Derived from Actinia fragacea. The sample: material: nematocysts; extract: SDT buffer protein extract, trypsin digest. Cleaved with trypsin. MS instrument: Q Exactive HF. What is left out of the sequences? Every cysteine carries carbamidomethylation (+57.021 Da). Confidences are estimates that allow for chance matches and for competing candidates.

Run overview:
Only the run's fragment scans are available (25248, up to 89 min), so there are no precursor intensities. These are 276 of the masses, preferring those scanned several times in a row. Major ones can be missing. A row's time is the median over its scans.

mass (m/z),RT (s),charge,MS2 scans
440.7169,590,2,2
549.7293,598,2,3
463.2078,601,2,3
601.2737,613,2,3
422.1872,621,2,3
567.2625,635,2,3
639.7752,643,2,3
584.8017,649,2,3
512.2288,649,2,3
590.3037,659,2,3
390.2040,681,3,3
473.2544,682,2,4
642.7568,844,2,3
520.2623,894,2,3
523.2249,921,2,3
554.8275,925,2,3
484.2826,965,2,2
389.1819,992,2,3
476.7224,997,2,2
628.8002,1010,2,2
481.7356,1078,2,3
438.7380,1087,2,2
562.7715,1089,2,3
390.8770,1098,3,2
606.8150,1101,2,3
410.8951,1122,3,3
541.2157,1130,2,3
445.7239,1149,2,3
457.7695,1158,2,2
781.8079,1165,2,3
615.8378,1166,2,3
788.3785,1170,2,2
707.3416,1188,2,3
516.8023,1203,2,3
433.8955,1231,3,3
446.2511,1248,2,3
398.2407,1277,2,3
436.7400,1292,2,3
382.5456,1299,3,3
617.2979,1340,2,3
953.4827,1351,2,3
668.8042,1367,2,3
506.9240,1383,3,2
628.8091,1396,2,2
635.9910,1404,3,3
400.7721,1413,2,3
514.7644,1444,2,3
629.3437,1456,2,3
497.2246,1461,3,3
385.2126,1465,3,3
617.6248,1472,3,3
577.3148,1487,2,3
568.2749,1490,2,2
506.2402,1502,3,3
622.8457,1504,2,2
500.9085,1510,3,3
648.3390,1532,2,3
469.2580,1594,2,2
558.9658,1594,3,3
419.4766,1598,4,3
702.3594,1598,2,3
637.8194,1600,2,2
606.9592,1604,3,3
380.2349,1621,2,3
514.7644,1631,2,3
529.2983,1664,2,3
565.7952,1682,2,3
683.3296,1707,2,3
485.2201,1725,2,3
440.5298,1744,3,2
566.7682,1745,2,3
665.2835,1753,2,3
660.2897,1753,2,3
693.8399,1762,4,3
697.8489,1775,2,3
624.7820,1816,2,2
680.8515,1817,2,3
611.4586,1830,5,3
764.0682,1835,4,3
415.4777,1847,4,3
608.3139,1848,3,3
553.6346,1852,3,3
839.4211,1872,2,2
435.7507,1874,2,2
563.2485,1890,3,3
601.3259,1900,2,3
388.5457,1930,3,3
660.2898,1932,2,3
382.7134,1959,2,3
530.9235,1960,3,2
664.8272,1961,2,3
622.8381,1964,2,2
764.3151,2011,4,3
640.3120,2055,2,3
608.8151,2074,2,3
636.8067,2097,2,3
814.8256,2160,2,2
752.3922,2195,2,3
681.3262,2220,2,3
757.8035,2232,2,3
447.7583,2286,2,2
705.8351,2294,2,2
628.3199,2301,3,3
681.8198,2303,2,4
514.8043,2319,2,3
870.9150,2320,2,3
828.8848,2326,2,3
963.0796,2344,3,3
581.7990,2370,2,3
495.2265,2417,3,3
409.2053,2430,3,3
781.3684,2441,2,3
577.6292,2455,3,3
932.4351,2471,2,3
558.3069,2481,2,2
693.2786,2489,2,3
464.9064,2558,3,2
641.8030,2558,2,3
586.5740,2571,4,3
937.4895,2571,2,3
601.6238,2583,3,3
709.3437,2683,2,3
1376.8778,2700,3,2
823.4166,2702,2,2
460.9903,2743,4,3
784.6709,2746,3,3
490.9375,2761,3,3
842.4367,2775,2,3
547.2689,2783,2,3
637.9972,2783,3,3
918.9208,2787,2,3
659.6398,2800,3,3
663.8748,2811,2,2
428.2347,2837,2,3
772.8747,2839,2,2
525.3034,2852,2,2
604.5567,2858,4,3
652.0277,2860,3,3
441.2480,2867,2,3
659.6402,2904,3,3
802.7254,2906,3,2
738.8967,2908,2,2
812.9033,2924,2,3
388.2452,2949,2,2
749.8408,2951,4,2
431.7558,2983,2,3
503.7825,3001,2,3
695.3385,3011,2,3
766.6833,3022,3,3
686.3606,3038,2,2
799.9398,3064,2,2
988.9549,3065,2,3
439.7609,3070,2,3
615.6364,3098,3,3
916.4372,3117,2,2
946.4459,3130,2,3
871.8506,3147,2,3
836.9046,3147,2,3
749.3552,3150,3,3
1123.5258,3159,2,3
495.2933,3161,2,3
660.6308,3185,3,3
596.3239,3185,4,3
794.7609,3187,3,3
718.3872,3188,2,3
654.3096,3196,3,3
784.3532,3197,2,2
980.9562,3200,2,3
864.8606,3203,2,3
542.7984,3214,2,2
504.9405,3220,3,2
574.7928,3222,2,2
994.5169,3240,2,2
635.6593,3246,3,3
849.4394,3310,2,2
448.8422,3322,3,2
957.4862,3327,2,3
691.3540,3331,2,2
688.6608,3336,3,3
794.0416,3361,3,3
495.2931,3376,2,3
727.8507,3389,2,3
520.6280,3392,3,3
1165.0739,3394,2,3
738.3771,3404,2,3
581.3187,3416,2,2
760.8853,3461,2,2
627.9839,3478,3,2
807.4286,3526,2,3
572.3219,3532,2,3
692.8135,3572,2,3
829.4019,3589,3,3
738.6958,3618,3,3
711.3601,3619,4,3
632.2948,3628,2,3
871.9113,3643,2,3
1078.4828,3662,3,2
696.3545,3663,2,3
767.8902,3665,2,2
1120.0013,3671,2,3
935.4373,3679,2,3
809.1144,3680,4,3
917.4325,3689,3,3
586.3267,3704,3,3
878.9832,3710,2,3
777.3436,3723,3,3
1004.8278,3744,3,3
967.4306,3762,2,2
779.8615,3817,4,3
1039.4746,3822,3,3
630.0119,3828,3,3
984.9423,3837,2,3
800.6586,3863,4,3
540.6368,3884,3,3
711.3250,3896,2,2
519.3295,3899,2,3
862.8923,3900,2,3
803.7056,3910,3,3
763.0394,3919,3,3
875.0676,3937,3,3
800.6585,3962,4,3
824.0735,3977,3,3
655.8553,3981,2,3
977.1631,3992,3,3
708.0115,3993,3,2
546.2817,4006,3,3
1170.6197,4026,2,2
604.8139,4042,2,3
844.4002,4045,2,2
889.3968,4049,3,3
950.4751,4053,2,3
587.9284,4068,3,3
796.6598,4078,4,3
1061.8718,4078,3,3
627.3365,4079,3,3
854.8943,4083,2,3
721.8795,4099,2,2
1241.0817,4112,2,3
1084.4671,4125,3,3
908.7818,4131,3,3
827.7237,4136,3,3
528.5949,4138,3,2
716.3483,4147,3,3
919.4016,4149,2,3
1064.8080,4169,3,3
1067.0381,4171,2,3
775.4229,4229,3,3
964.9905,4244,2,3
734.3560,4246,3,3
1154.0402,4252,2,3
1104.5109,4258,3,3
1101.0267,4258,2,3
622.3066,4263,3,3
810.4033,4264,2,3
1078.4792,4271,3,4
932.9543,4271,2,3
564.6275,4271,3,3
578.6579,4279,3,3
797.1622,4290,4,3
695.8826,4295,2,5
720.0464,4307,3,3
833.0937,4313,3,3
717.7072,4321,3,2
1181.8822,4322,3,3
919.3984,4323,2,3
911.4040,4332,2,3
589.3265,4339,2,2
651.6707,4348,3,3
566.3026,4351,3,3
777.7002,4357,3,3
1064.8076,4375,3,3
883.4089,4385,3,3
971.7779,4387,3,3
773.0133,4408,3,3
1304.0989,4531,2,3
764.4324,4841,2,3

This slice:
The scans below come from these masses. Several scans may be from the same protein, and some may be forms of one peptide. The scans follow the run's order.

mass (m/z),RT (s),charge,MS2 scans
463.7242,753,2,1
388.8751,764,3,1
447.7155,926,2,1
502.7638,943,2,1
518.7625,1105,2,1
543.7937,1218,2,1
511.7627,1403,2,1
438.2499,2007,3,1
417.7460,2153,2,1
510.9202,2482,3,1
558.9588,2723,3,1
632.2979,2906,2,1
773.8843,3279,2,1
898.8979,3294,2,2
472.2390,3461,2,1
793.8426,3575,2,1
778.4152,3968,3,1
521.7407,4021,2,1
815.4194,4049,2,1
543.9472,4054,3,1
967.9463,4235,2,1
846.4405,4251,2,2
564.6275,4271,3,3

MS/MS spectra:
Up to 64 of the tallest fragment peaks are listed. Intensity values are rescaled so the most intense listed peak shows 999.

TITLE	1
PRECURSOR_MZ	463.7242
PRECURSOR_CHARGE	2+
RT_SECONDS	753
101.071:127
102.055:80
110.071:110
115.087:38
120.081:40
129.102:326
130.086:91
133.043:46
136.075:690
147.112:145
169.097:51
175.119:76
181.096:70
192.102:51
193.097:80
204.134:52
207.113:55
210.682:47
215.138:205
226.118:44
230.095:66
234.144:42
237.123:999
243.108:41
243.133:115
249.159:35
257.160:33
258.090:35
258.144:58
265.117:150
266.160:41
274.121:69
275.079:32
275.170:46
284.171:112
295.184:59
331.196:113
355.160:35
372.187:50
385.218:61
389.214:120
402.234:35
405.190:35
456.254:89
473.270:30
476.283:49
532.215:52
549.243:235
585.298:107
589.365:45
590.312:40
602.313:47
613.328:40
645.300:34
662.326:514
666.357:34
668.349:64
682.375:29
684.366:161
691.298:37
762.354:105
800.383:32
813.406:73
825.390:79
Sequence: TYLCNQK
Assignment confidence: 0.99
Assignments: 101.071 imm. Q, 129.102 y1-H2O, 130.086 y1-NH3, 133.043 imm. C(cam), 136.075 imm. Y, 147.112 y1, 237.123 a2, 243.108 internal NQ, 257.160 y2-H2O, 258.144 y2-NH3, 265.117 b2, 274.121 internal LC, 275.079 internal CN, 275.170 y2, 372.187 y3-NH3, 389.214 y3, 532.215 y4-NH3, 549.243 y4, 645.300 y5-NH3, 662.326 y5, 825.390 y6

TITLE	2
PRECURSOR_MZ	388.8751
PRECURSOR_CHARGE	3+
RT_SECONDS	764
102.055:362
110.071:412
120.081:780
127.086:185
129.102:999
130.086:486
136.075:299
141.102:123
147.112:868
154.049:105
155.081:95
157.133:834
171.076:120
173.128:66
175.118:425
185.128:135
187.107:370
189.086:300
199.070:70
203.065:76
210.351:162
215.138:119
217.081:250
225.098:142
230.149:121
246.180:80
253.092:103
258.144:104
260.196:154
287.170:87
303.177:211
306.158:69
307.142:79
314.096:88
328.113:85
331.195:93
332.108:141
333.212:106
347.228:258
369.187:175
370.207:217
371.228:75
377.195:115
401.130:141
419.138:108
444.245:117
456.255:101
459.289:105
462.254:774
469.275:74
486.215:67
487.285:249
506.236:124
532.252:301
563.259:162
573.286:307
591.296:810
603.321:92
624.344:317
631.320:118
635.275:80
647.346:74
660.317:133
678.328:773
Sequence: KTTGVSEDSLK
Assignment confidence: 0.99
Assignments: 102.055 imm. E, 129.102 y1-H2O, 130.086 y1-NH3, 147.112 y1, 230.149 b2, 258.144 internal TGV, 260.196 y2, 314.096 internal SED-H2O, 331.195 b3, 332.108 internal SED, 347.228 y3, 370.207 b4-H2O, 419.138 internal SEDS, 444.245 y4-H2O, 459.289 a5, 462.254 y4, 469.275 b5-H2O, 487.285 b5, 573.286 y5-H2O, 591.296 y5, 660.317 y6-H2O, 678.328 y6

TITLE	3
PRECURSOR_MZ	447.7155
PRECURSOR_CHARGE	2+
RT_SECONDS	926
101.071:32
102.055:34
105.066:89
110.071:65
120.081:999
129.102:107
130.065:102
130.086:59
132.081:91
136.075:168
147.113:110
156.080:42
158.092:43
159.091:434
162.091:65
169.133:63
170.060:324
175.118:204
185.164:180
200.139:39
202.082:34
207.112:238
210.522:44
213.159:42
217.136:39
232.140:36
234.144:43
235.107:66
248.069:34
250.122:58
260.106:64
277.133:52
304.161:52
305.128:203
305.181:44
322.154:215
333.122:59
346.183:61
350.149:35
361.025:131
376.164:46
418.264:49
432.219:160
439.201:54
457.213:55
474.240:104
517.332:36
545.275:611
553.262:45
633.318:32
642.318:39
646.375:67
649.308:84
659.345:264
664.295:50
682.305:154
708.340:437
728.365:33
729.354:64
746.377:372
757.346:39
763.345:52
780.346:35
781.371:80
Sequence: WYAQNGR
Assignment confidence: 0.99
Assignments: 101.071 imm. Q, 136.075 imm. Y, 158.092 y1-NH3, 159.091 imm. W, 175.118 y1, 232.140 y2, 322.154 a2, 346.183 y3, 350.149 b2, 439.201 prec-NH3^2+, 457.213 y4-NH3, 474.240 y4, 545.275 y5, 708.340 y6

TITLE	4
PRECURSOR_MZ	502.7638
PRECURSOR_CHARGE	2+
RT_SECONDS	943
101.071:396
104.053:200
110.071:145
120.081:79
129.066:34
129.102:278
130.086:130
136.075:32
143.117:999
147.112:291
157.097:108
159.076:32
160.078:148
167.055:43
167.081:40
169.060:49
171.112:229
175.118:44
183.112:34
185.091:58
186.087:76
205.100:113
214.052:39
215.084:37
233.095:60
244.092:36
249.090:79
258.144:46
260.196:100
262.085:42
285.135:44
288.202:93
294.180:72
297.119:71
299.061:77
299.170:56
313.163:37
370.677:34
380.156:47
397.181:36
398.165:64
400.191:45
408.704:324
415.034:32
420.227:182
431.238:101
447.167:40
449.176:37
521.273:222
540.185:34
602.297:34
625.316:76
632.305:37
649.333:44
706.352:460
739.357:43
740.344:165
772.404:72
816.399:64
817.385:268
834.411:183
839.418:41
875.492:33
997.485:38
Sequence: GIQGQTCIK
Assignment confidence: 0.99
Assignments: 101.071 imm. Q, 129.102 y1-H2O, 130.086 y1-NH3, 143.117 a2, 147.112 y1, 171.112 b2, 186.087 internal QG, 260.196 y2, 262.085 internal TC, 299.170 b3, 408.704 y7-H2O^2+, 420.227 y3, 447.167 internal GQTC, 521.273 y4, 632.305 y5-NH3, 649.333 y5, 706.352 y6, 816.399 y7-H2O, 817.385 y7-NH3, 834.411 y7

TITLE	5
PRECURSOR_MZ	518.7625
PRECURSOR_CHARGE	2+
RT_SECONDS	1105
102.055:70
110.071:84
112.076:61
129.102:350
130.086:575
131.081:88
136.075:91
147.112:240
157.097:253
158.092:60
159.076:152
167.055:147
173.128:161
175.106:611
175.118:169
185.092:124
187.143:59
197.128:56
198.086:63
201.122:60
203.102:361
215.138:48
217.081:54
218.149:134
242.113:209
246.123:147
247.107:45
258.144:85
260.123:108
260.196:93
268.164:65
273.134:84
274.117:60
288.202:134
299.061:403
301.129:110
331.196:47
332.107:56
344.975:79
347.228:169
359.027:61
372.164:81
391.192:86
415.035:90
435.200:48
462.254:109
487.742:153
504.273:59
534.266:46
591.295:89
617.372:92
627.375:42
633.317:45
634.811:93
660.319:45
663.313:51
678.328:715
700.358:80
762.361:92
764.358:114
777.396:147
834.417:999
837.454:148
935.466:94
Relative to scan 2, this peptide measures about 128.09 Da lighter. Shared peaks include that scan's y1, y2, y3, y4, y5 and y6. Moved by the same mass: that scan's b3 to 203.102 (b2 here).
Sequence: TTGVSEDSLK
Assignment confidence: 0.99
Assignments: 102.055 imm. E, 129.102 y1-H2O, 130.086 y1-NH3, 131.081 internal TG-CO, 147.112 y1, 157.097 internal GV, 159.076 internal TG, 173.128 internal SL-CO, 175.106 a2, 185.092 b2-H2O, 201.122 internal SL, 203.102 b2, 217.081 internal SE, 242.113 b3-H2O, 258.144 internal TGV, 260.123 b3, 260.196 y2, 332.107 internal SED, 347.228 y3, 462.254 y4, 591.295 y5, 660.319 y6-H2O, 678.328 y6, 777.396 y7, 834.417 y8, 935.466 y9

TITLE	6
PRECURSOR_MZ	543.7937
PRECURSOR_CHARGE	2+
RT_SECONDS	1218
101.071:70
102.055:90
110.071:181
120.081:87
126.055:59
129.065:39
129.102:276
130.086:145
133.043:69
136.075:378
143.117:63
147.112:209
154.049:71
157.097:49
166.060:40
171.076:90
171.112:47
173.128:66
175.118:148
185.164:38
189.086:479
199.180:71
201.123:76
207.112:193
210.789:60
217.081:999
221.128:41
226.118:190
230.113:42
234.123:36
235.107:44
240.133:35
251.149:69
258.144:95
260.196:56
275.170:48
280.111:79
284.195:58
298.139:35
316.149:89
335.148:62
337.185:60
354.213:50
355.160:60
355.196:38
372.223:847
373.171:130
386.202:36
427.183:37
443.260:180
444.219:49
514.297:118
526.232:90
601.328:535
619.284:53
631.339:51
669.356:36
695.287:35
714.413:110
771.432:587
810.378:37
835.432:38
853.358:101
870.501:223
Sequence: SEVGISAAPQK
Assignment confidence: 0.99
Assignments: 101.071 imm. Q, 102.055 imm. E, 129.102 y1-H2O, 130.086 y1-NH3, 143.117 internal GI-CO, 147.112 y1, 157.097 internal VG, 171.112 internal GI, 173.128 internal IS-CO, 189.086 a2, 201.123 internal IS, 217.081 b2, 226.118 internal PQ, 230.113 internal SAA, 240.133 internal AAP, 258.144 y2-NH3, 275.170 y2, 298.139 b3-H2O, 316.149 b3, 354.213 y3-H2O, 355.160 b4-H2O, 355.196 y3-NH3, 372.223 y3, 373.171 b4, 443.260 y4, 514.297 y5, 601.328 y6, 714.413 y7, 771.432 y8, 870.501 y9

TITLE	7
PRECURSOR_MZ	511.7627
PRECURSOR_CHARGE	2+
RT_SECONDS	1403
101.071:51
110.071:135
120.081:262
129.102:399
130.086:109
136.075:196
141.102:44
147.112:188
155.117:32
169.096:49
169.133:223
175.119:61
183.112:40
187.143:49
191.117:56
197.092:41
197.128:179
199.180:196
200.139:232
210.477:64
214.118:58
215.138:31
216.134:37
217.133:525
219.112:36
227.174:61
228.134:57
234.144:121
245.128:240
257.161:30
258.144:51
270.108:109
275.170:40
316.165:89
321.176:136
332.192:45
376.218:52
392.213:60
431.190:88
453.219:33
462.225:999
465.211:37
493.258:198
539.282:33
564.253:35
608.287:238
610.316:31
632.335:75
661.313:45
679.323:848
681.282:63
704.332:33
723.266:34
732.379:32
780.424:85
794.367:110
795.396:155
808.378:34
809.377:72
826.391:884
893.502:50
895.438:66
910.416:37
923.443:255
Sequence: VPFADTASSK
Assignment confidence: 0.99
Assignments: 120.081 imm. F, 129.102 y1-H2O, 130.086 y1-NH3, 147.112 y1, 169.133 a2, 191.117 internal FA-CO, 197.128 b2, 216.134 y2-H2O, 217.133 internal PF-CO, 219.112 internal FA, 234.144 y2, 245.128 internal PF, 316.165 internal PFA, 321.176 y3, 392.213 y4, 431.190 internal PFAD, 453.219 y9-H2O^2+, 462.225 y9^2+, 493.258 y5, 608.287 y6, 661.313 y7-H2O, 679.323 y7, 808.378 y8-H2O, 826.391 y8, 923.443 y9
Likely co-fragmented peptide: VNNSSHLGLAYTQK, charge 3, m/z 511.27; its peaks: 214.118 b2, 275.170 y2, 376.218 y3, 539.282 y4, 610.316 y5, 780.424 y7, 893.502 y8

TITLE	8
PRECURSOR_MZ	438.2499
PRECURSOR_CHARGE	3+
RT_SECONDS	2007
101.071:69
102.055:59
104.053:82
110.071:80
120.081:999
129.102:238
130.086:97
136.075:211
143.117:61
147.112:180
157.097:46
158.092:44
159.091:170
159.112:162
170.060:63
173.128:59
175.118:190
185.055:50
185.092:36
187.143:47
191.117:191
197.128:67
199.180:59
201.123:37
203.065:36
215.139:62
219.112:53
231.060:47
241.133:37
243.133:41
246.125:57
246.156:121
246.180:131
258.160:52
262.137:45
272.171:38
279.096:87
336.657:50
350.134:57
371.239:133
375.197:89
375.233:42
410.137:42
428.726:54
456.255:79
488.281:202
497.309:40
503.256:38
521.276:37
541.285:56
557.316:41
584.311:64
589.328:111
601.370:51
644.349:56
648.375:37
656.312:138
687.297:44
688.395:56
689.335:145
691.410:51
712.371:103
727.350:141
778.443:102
Sequence: GRLEQQILEAR
Assignment confidence: 0.99
Assignments: 101.071 imm. Q, 102.055 imm. E, 158.092 y1-NH3, 175.118 y1, 246.156 y2, 375.197 y3, 456.255 b4, 488.281 y4, 584.311 b5, 601.370 y5, 712.371 b6

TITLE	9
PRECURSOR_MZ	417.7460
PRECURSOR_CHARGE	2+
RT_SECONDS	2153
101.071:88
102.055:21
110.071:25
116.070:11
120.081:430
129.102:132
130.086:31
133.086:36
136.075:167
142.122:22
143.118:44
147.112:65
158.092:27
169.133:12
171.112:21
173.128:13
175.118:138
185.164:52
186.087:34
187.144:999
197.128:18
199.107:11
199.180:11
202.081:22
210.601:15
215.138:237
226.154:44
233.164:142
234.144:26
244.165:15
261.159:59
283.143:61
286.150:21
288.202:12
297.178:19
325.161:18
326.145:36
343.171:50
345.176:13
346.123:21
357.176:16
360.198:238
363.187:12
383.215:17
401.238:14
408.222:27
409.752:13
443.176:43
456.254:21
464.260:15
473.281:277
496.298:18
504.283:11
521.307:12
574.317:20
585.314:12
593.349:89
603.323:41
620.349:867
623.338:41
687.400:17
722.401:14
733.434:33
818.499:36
Sequence: TLFLGQR
Assignment confidence: 0.99
Assignments: 101.071 imm. Q, 120.081 imm. F, 143.118 internal LG-CO, 158.092 y1-NH3, 171.112 internal LG, 175.118 y1, 186.087 internal GQ, 187.144 a2, 197.128 b2-H2O, 215.138 b2, 233.164 internal LF-CO, 261.159 internal LF, 286.150 y2-NH3, 343.171 y3-NH3, 360.198 y3, 456.254 y4-NH3, 473.281 y4, 603.323 y5-NH3, 620.349 y5, 733.434 y6
Likely co-fragmented peptide: FYPTEDVPKPLAHR, charge 4, m/z 418.22; its peaks: 383.215 y3, 496.298 y4, 593.349 y5, 818.499 y7

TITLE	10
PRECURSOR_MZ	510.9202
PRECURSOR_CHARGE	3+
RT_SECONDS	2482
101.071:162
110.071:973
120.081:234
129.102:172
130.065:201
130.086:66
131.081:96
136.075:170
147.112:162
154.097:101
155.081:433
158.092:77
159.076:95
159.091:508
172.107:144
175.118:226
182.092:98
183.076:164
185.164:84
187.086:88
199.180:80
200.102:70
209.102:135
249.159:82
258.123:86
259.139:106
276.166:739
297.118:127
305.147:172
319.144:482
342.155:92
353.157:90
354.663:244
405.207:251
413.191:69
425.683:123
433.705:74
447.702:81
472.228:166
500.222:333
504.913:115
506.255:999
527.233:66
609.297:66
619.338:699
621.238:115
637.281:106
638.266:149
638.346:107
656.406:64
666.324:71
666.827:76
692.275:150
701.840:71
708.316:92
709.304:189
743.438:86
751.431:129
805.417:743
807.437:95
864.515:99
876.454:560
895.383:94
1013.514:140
Sequence: QANGFHAWLTETR
Assignment confidence: 0.99
Assignments: 101.071 a1, 110.071 imm. H, 120.081 imm. F, 158.092 y1-NH3, 159.091 imm. W, 172.107 a2, 175.118 y1, 182.092 b2-H2O, 183.076 b2-NH3, 200.102 b2, 209.102 internal HA, 258.123 internal AW, 259.139 y2-NH3, 276.166 y2, 297.118 b3-NH3, 319.144 b6-H2O^2+, 342.155 internal GFH, 353.157 b4-H2O, 354.663 b7-H2O^2+, 405.207 y3, 413.191 internal GFHA, 447.702 b8-H2O^2+, 500.222 b5-H2O, 504.913 prec-H2O^3+, 506.255 y4, 619.338 y5, 637.281 b6-H2O, 638.266 b6-NH3, 666.324 y11^2+, 666.827 y11^2+ 13C, 701.840 y12^2+, 708.316 b7-H2O, 709.304 b7-NH3, 805.417 y6, 876.454 y7, 895.383 b8-NH3, 1013.514 y8

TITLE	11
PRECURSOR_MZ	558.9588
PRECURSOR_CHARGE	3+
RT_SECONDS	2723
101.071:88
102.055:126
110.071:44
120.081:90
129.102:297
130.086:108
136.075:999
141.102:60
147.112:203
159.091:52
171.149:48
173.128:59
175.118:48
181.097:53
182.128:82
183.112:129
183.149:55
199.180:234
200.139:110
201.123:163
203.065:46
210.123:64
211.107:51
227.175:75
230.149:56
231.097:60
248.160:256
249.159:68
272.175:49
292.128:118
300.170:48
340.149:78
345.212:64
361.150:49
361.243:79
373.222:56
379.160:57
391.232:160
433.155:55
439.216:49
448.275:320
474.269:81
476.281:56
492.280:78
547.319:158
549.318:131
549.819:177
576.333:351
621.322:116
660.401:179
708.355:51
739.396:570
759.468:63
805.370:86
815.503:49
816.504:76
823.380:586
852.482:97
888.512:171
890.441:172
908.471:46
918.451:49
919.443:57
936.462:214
Sequence: KYVTESDLYQSLTK
Assignment confidence: 0.99
Assignments: 101.071 imm. Q, 102.055 imm. E, 129.102 y1-H2O, 130.086 y1-NH3, 136.075 imm. Y, 147.112 y1, 173.128 internal VT-CO, 183.112 internal VT-H2O, 201.123 internal VT, 203.065 internal SD, 230.149 y2-H2O, 231.097 internal TE, 248.160 y2, 292.128 internal YQ, 361.150 internal YQS-H2O, 361.243 y3, 373.222 b3-H2O, 379.160 internal YQS, 391.232 b3, 433.155 internal TESD, 448.275 y4, 474.269 b4-H2O, 492.280 b4, 576.333 y5, 621.322 b5, 708.355 b6, 739.396 y6, 805.370 b7-H2O, 823.380 b7, 852.482 y7, 908.471 a8, 918.451 b8-H2O, 919.443 b8-NH3, 936.462 b8
Likely co-fragmented peptide: QVEVLALTSR, charge 2, m/z 558.32; its peaks: 175.118 y1, 476.281 y4, 547.319 y5, 660.401 y6, 759.468 y7, 888.512 y8

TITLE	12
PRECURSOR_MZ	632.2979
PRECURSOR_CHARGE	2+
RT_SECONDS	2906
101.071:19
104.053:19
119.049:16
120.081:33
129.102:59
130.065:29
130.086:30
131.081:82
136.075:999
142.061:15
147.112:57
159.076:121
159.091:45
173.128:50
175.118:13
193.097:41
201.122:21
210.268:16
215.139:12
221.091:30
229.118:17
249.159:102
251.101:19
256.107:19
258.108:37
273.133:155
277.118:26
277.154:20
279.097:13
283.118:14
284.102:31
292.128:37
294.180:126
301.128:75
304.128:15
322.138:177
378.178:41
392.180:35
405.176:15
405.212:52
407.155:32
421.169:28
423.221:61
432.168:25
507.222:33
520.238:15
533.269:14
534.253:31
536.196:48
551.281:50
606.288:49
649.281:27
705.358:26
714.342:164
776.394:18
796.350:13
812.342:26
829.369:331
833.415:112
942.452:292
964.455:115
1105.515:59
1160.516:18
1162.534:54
Sequence: TGYLDYQEFK
Assignment confidence: 0.99
Assignments: 101.071 imm. Q, 120.081 imm. F, 129.102 y1-H2O, 130.086 y1-NH3, 131.081 a2, 136.075 imm. Y, 147.112 y1, 159.076 b2, 193.097 internal GY-CO, 201.122 internal LD-CO, 221.091 internal GY, 229.118 internal LD, 251.101 internal DY-CO, 258.108 internal QE, 277.118 internal EF, 277.154 y2-NH3, 279.097 internal DY, 292.128 internal YQ, 294.180 y2, 304.128 b3-H2O, 322.138 b3, 392.180 internal YLD, 405.176 internal QEF, 405.212 y3-H2O, 407.155 internal DYQ, 421.169 internal YQE, 423.221 y3, 520.238 internal LDYQ, 533.269 y4-H2O, 534.253 y4-NH3, 536.196 internal DYQE, 551.281 y4, 714.342 y5, 812.342 y6-NH3, 829.369 y6, 942.452 y7, 1105.515 y8, 1162.534 y9
Likely co-fragmented peptide: NWMGAVVECAK, charge 2, m/z 632.79; its peaks: 301.128 b2, 378.178 y3, 432.168 b3, 507.222 y4, 606.288 y5, 705.358 y6, 776.394 y7, 833.415 y8, 964.455 y9

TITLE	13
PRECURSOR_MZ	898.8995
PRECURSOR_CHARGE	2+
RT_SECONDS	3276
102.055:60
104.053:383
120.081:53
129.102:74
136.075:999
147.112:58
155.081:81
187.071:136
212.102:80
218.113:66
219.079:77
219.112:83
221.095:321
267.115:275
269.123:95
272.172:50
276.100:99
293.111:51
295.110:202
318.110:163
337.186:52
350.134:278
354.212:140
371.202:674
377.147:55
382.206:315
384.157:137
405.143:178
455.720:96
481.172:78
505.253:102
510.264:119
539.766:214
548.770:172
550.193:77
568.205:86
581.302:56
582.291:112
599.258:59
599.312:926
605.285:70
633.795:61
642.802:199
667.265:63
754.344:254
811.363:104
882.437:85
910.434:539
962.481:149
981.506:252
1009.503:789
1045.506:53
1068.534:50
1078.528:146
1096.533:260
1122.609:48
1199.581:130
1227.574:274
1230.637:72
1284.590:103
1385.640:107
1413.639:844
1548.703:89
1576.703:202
Sequence: RVDPNGDGVVSMGEYMA
Assignment confidence: 0.99
Assignments: 102.055 imm. E, 104.053 imm. M, 136.075 imm. Y, 187.071 internal GE, 212.102 internal PN, 219.079 internal SM, 221.095 y2, 267.115 internal YM-CO, 269.123 internal PNG, 276.100 internal SMG, 293.111 internal EY, 295.110 internal YM, 318.110 internal MGE, 350.134 internal GEY, 371.202 b3, 384.157 y3, 405.143 internal SMGE, 455.720 b9^2+, 481.172 internal MGEY, 505.253 b10^2+, 539.766 b11-H2O^2+, 548.770 b11^2+, 582.291 b5, 605.285 b12-H2O^2+, 633.795 b13-H2O^2+, 642.802 b13^2+, 754.344 b7, 811.363 b8, 882.437 a9, 910.434 b9, 981.506 a10, 1009.503 b10, 1068.534 a11, 1078.528 b11-H2O, 1096.533 b11, 1199.581 a12, 1227.574 b12, 1284.590 b13, 1385.640 a14, 1413.639 b14, 1548.703 a15, 1576.703 b15

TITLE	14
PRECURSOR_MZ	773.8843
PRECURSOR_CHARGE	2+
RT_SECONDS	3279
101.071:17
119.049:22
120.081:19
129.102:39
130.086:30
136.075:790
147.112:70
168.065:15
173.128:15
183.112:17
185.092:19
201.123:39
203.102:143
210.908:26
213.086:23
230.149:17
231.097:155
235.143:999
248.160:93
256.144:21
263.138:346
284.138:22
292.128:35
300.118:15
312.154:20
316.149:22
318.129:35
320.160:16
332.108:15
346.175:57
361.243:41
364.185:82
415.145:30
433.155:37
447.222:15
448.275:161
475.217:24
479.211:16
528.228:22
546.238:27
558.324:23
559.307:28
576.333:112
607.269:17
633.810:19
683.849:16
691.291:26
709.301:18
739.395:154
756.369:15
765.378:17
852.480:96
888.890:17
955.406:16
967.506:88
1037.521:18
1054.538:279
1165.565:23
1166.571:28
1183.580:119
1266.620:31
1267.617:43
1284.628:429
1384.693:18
Against scan 11, this peptide measures about 128.10 Da lighter. The peaks in common include scan 11's y1, y2, y3, y4, y5, y6 and y7. Moved by the same mass: scan 11's b3 to 263.138 (b2 here), b4 to 364.185 (b3 here).
Sequence: YVTESDLYQSLTK
Assignment confidence: 0.99
Assignments: 101.071 imm. Q, 129.102 y1-H2O, 130.086 y1-NH3, 136.075 imm. Y, 147.112 y1, 173.128 internal VT-CO, 183.112 internal VT-H2O, 201.123 internal VT, 203.102 internal TE-CO, 213.086 internal TE-H2O, 230.149 y2-H2O, 231.097 internal TE, 235.143 a2, 248.160 y2, 263.138 b2, 292.128 internal YQ, 300.118 internal TES-H2O, 316.149 internal SDL, 318.129 internal TES, 332.108 internal ESD, 346.175 b3-H2O, 361.243 y3, 364.185 b3, 433.155 internal TESD, 448.275 y4, 475.217 b4-H2O, 479.211 internal SDLY, 558.324 y5-H2O, 559.307 y5-NH3, 576.333 y5, 633.810 y11-H2O^2+, 739.395 y6, 852.480 y7, 967.506 y8, 1037.521 y9-NH3, 1054.538 y9, 1165.565 y10-H2O, 1166.571 y10-H2O 13C, 1183.580 y10, 1266.620 y11-H2O, 1267.617 y11-H2O 13C, 1284.628 y11

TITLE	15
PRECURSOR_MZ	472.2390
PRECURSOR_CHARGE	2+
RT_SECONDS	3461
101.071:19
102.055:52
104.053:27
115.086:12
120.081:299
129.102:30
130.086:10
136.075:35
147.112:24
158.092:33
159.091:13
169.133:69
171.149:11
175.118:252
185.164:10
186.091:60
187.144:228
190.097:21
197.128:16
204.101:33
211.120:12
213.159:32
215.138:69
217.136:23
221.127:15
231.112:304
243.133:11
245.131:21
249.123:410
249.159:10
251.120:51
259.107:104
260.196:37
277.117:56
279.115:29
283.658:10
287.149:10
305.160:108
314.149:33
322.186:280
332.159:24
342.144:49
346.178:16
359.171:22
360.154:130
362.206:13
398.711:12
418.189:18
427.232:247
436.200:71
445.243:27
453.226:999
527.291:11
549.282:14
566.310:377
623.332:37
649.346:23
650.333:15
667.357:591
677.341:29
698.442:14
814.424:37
Sequence: EFTIMFR
Assignment confidence: 0.99
Assignments: 102.055 a1, 104.053 imm. M, 120.081 imm. F, 158.092 y1-NH3, 175.118 y1, 187.144 internal TI-CO, 197.128 internal TI-H2O, 215.138 internal TI, 217.136 internal IM-CO, 245.131 internal IM, 249.123 a2, 251.120 internal MF-CO, 259.107 b2-H2O, 277.117 b2, 279.115 internal MF, 283.658 y4^2+, 305.160 y2-NH3, 322.186 y2, 346.178 internal TIM, 360.154 b3-H2O, 362.206 internal FTI, 398.711 y6-H2O^2+, 436.200 y3-NH3, 453.226 y3, 549.282 y4-NH3, 566.310 y4, 649.346 y5-H2O, 650.333 y5-NH3, 667.357 y5, 814.424 y6

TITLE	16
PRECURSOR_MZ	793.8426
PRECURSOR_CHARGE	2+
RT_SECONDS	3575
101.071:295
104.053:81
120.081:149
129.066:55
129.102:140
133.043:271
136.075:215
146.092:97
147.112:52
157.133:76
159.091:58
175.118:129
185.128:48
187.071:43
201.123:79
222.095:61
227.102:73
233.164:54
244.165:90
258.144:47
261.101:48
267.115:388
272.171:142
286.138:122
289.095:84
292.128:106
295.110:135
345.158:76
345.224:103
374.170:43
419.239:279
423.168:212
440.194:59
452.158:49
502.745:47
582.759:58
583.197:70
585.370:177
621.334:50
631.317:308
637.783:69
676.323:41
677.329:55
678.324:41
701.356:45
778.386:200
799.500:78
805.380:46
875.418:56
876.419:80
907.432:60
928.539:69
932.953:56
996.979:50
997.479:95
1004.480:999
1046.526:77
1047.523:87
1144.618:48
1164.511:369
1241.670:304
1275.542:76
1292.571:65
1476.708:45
Sequence: MYQCPEFPDFPR
Assignment confidence: 0.99
Assignments: 101.071 imm. Q, 104.053 imm. M, 120.081 imm. F, 133.043 imm. C(cam), 136.075 imm. Y, 175.118 y1, 227.102 internal PE, 261.101 internal QC-CO, 267.115 a2, 272.171 y2, 289.095 internal QC, 292.128 internal YQ, 295.110 b2, 374.170 internal PEF, 419.239 y3, 423.168 b3, 452.158 internal YQC, 502.745 y8^2+, 582.759 y9^2+, 583.197 b4, 631.317 y5, 637.783 y10-H2O^2+, 778.386 y6, 907.432 y7, 1004.480 y8, 1164.511 y9, 1275.542 y10-NH3, 1292.571 y10

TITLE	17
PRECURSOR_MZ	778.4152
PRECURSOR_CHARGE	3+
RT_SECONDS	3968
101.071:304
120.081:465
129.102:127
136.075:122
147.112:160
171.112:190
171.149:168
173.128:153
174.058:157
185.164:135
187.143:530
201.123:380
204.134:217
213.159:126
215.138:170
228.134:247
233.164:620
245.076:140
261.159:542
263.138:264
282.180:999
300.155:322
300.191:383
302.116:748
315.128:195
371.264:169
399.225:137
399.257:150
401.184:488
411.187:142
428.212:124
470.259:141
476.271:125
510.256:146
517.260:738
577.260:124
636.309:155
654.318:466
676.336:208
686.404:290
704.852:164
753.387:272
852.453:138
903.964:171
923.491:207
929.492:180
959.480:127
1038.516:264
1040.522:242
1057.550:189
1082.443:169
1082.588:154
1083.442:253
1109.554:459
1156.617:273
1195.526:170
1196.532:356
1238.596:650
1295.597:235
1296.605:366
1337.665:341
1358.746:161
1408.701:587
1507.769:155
Sequence: LSVVQGELVAVEAN(deam)AVVHPTDGK
Assignment confidence: 0.99
Assignments: 101.071 imm. Q, 129.102 y1-H2O, 147.112 y1, 171.112 internal VA, 173.128 a2, 185.164 internal LV-CO, 201.123 b2, 204.134 y2, 213.159 internal LV, 228.134 internal VQ, 282.180 b3-H2O, 300.155 internal GEL, 300.191 b3, 315.128 internal QGE, 371.264 a4, 399.225 internal GELV, 399.257 b4, 428.212 internal QGEL, 517.260 y5, 636.309 y6-H2O, 654.318 y6, 704.852 y14^2+, 753.387 y7, 852.453 y8, 903.964 y18^2+, 923.491 y9, 959.480 y19-NH3^2+, 1038.516 y10, 1109.554 y11, 1238.596 y12, 1337.665 y13, 1408.701 y14, 1507.769 y15

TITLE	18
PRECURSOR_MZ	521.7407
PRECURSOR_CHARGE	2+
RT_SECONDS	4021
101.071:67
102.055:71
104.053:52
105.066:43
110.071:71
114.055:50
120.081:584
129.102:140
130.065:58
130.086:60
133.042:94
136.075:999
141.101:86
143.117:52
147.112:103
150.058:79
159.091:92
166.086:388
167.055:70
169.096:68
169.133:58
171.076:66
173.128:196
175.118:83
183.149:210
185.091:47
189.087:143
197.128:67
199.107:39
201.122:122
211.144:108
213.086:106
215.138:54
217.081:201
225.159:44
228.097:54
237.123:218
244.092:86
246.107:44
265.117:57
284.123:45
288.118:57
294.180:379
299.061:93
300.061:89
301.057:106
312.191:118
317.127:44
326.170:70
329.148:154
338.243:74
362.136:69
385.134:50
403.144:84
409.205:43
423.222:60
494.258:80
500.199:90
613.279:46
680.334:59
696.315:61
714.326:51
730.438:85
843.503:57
Sequence: SEADPITYF
Assignment confidence: 0.99
Assignments: 102.055 imm. E, 120.081 imm. F, 136.075 imm. Y, 166.086 y1, 189.087 a2, 217.081 b2, 284.123 internal ADP, 288.118 b3, 294.180 internal PIT-H2O, 312.191 internal PIT, 326.170 internal DPI, 329.148 y2, 385.134 b4-H2O, 403.144 b4, 500.199 b5, 613.279 b6, 696.315 b7-H2O, 714.326 b7

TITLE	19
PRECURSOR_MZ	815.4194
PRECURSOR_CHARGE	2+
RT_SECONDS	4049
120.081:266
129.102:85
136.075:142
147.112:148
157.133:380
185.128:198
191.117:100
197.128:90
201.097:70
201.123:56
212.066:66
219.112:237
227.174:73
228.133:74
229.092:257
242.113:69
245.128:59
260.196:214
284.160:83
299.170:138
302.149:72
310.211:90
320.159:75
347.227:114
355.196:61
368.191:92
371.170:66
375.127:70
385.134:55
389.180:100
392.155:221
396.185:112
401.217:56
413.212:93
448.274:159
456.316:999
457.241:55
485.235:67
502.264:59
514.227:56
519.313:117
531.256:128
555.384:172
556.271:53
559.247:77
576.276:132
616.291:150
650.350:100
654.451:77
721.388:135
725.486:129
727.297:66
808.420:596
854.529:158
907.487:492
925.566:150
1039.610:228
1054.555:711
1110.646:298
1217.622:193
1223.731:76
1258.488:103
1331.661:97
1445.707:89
Sequence: AINNYFVSAMATSIK
Assignment confidence: 0.99
Assignments: 120.081 imm. F, 129.102 y1-H2O, 136.075 imm. Y, 147.112 y1, 157.133 a2, 185.128 b2, 201.097 internal NN-CO, 201.123 internal SI, 228.133 internal IN, 229.092 internal NN, 260.196 y2, 299.170 b3, 347.227 y3, 392.155 internal NNY, 396.185 b4-NH3, 413.212 b4, 448.274 y4, 519.313 y5, 559.247 b5-NH3, 576.276 b5, 650.350 y6, 721.388 y7, 808.420 y8, 907.487 y9, 1054.555 y10, 1217.622 y11, 1331.661 y12, 1445.707 y13

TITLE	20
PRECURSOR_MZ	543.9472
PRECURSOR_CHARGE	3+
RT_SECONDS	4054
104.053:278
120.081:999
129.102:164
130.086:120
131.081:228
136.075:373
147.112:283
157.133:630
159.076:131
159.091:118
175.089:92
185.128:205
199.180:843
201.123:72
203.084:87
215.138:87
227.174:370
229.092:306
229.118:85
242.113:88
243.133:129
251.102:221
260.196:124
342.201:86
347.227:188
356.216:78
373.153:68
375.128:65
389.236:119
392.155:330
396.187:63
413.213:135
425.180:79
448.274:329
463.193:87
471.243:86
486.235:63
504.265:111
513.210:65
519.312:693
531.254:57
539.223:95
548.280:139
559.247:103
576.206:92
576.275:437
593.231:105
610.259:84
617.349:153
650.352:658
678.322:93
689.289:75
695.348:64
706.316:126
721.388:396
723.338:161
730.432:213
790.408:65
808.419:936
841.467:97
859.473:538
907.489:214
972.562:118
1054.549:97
Same neutral mass as scan 19, at another charge and at about the same time. The peaks in common include scan 19's y3, y4, y5, y6, y7, y8, y9 and y10.
Sequence: AINNYFVSAMATSIK
Assignment confidence: 0.99
Assignments: 104.053 imm. M, 120.081 imm. F, 129.102 y1-H2O, 130.086 y1-NH3, 131.081 internal SA-CO, 136.075 imm. Y, 147.112 y1, 157.133 a2, 159.076 internal SA, 175.089 internal AM-CO, 185.128 b2, 201.123 internal SI, 203.084 internal AM, 229.092 internal NN, 260.196 y2, 347.227 y3, 392.155 internal NNY, 396.187 b4-NH3, 413.213 b4, 425.180 internal NYF, 448.274 y4, 519.312 y5, 539.223 internal NNYF, 548.280 a5, 559.247 b5-NH3, 576.275 b5, 650.352 y6, 695.348 a6, 706.316 b6-NH3, 721.388 y7, 723.338 b6, 790.408 y8-H2O, 808.419 y8, 907.489 y9, 1054.549 y10
Likely co-fragmented peptide: LLEILDLEK, charge 2, m/z 543.33; its peaks: 227.174 b2, 356.216 b3, 389.236 y3, 504.265 y4, 617.349 y5, 730.432 y6, 859.473 y7, 972.562 y8

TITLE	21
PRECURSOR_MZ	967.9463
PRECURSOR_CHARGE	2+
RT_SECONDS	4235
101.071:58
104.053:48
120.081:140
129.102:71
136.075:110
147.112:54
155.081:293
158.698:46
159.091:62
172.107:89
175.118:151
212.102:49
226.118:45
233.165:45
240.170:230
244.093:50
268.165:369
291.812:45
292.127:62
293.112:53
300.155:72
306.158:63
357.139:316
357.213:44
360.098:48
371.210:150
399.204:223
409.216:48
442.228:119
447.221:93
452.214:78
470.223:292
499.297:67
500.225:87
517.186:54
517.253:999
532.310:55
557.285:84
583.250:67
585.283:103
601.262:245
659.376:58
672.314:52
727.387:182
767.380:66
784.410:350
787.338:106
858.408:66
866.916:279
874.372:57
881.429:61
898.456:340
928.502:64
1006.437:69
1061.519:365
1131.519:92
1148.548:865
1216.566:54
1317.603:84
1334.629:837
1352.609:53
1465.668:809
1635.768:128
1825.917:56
Sequence: SDPGIMWSYNGPIPNMR
Assignment confidence: 0.99
Assignments: 104.053 imm. M, 136.075 imm. Y, 155.081 internal PG, 159.091 imm. W, 175.118 y1, 212.102 internal PN, 268.165 internal PGI, 306.158 y2, 357.139 b4, 399.204 internal PGIM, 442.228 a5, 452.214 b5-H2O, 470.223 b5, 500.225 y4-NH3, 517.253 y4, 583.250 b6-H2O, 585.283 internal PGIMW, 601.262 b6, 672.314 internal PGIMWS, 727.387 y6, 767.380 y7-NH3, 784.410 y7, 787.338 b7, 858.408 y15-NH3^2+, 866.916 y15^2+, 874.372 b8, 881.429 y8-NH3, 898.456 y8, 1061.519 y9, 1131.519 y10-NH3, 1148.548 y10, 1317.603 y11-NH3, 1334.629 y11, 1465.668 y12, 1635.768 y14

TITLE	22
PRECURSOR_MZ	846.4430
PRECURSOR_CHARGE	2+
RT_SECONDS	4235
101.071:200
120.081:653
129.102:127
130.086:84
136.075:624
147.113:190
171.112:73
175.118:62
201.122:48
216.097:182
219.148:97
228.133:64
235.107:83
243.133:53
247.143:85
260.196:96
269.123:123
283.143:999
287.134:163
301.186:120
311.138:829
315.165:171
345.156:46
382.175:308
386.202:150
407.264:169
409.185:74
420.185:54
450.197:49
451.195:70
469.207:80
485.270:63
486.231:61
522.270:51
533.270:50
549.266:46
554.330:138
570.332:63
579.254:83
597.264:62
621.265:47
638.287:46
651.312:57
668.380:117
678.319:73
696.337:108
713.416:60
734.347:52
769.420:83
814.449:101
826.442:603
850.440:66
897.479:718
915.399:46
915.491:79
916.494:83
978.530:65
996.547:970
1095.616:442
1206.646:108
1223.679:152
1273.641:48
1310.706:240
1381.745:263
Sequence: FYASQVVAGTNFFIK
Assignment confidence: 0.99
Assignments: 101.071 imm. Q, 120.081 imm. F, 129.102 y1-H2O, 130.086 y1-NH3, 136.075 imm. Y, 147.113 y1, 171.112 internal VA, 216.097 internal SQ, 228.133 internal QV, 235.107 internal YA, 260.196 y2, 269.123 internal ASQ-H2O, 283.143 a2, 287.134 internal ASQ, 311.138 b2, 315.165 internal SQV, 382.175 b3, 386.202 internal ASQV, 407.264 y3, 409.185 internal NFF, 420.185 internal GTNF, 450.197 internal YASQ, 451.195 b4-H2O, 469.207 b4, 522.270 internal NFFI, 554.330 y4, 579.254 b5-H2O, 597.264 b5, 668.380 y5, 678.319 b6-H2O, 696.337 b6, 769.420 y6, 826.442 y7, 897.479 y8, 978.530 y9-H2O, 996.547 y9, 1095.616 y10, 1206.646 y11-NH3, 1223.679 y11, 1310.706 y12, 1381.745 y13

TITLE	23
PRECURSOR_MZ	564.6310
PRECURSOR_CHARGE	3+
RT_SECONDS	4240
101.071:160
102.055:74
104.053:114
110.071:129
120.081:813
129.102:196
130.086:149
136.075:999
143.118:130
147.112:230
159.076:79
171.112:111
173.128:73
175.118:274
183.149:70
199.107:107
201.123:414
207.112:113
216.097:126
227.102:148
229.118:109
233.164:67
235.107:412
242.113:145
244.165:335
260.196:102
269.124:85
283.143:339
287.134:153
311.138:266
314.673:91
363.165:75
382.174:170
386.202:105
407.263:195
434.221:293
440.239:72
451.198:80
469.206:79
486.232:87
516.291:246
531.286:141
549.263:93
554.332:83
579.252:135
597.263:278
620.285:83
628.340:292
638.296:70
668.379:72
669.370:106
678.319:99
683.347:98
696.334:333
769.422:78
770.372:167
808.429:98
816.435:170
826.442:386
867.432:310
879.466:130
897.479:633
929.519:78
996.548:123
The same neutral mass as scan 22, at another charge and at about the same time. Recurring here: scan 22's y2, y3, y4, y5, y6, y7, y8 and y9.
Sequence: FYASQVVAGTNFFIK
Assignment confidence: 0.99
Assignments: 101.071 imm. Q, 120.081 imm. F, 129.102 y1-H2O, 130.086 y1-NH3, 136.075 imm. Y, 143.118 internal VA-CO, 147.112 y1, 159.076 internal AS, 171.112 internal VA, 207.112 internal YA-CO, 216.097 internal SQ, 235.107 internal YA, 260.196 y2, 269.124 internal ASQ-H2O, 283.143 a2, 287.134 internal ASQ, 311.138 b2, 363.165 internal TNF, 382.174 b3, 386.202 internal ASQV, 407.263 y3, 440.239 y8-H2O^2+, 451.198 b4-H2O, 469.206 b4, 554.332 y4, 579.252 b5-H2O, 597.263 b5, 668.379 y5, 678.319 b6-H2O, 696.334 b6, 769.422 y6, 808.429 y7-H2O, 826.442 y7, 879.466 y8-H2O, 897.479 y8, 996.548 y9

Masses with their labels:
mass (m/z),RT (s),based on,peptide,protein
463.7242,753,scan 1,TYLCNQK,Metalloendopeptidase (A0A6P8JEU5)
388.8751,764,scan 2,KTTGVSEDSLK,"Spectrin alpha chain, non-erythrocytic 1-like (A0A6P8J9G7)"
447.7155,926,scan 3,WYAQNGR,Metalloendopeptidase (A0A6P8JEU5)
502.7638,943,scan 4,GIQGQTCIK,Metalloendopeptidase (A0A6P8JEU5)
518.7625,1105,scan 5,TTGVSEDSLK,"Spectrin alpha chain, non-erythrocytic 1-like (A0A6P8J9G7)"
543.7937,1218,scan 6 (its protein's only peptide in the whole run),SEVGISAAPQK,AP-3 complex subunit sigma-1-like (A0A6P8HVQ7) (rests on one peptide)
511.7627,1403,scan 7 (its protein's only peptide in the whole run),VPFADTASSK,Uncharacterized protein LOC116307672 (A0A6P8J1M1) (rests on one peptide)
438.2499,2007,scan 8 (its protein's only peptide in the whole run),GRLEQQILEAR,Transducin beta-like protein 2 isoform X1 (A0A6P8HL63) (rests on one peptide)
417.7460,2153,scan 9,TLFLGQR,Core histone macro-H2A.1-like (A0A6P8HPR2)
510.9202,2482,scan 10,QANGFHAWLTETR,"Spectrin alpha chain, non-erythrocytic 1-like (A0A6P8J9G7)"
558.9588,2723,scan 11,KYVTESDLYQSLTK,"Spectrin alpha chain, non-erythrocytic 1-like (A0A6P8J9G7)"
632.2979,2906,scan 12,TGYLDYQEFK,"Spectrin alpha chain, non-erythrocytic 1-like (A0A6P8J9G7)"
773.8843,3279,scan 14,YVTESDLYQSLTK,"Spectrin alpha chain, non-erythrocytic 1-like (A0A6P8J9G7)"
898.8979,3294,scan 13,RVDPNGDGVVSMGEYMA,"Spectrin alpha chain, non-erythrocytic 1-like (A0A6P8J9G7)"
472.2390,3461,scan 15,EFTIMFR,"Spectrin alpha chain, non-erythrocytic 1-like (A0A6P8J9G7)"
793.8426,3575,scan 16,MYQCPEFPDFPR,Metalloendopeptidase (A0A6P8JEU5)
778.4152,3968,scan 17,LSVVQGELVAVEAN(deam)AVVHPTDGK,Core histone macro-H2A.1-like (A0A6P8HPR2)
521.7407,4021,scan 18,SEADPITYF,Cystatin-B-like (A0A6P8HAV4)
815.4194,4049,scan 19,AINNYFVSAMATSIK,Core histone macro-H2A.1-like (A0A6P8HPR2)
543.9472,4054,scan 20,AINNYFVSAMATSIK,Core histone macro-H2A.1-like (A0A6P8HPR2)
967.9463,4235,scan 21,SDPGIMWSYNGPIPNMR,Metalloendopeptidase (A0A6P8JEU5)
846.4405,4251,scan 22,FYASQVVAGTNFFIK,Cystatin-B-like (A0A6P8HAV4)
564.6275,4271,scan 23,FYASQVVAGTNFFIK,Cystatin-B-like (A0A6P8HAV4)

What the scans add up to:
- Scans 1, 3, 4, 16 and 21: 5 peptides of Metalloendopeptidase (LOC116308604, A0A6P8JEU5, Actinia tenebrosa). These scans cover residues 273-284, 294-302, 517-533, 581-587 and 593-599 of its 610 residues.
- Scans 2, 5, 10, 11, 12, 13, 14 and 15: 8 peptides of Spectrin alpha chain, non-erythrocytic 1-like (LOC116308157, A0A6P8J9G7, Actinia tenebrosa). These scans cover residues 2159-2171, 2256-2273, 2280-2289, 2317-2333 and 2363-2376 of its 2414 residues.
- Scans 9, 17, 19 and 20: 3 peptides of Core histone macro-H2A.1-like (LOC116294174, A0A6P8HPR2, Actinia tenebrosa). These scans cover residues 193-222 and 336-350 of its 374 residues.
- Scans 18, 22 and 23: 2 peptides of Cystatin-B-like (LOC116289937, A0A6P8HAV4, Actinia tenebrosa). These scans cover residues 42-56 and 90-98 of its 98 residues.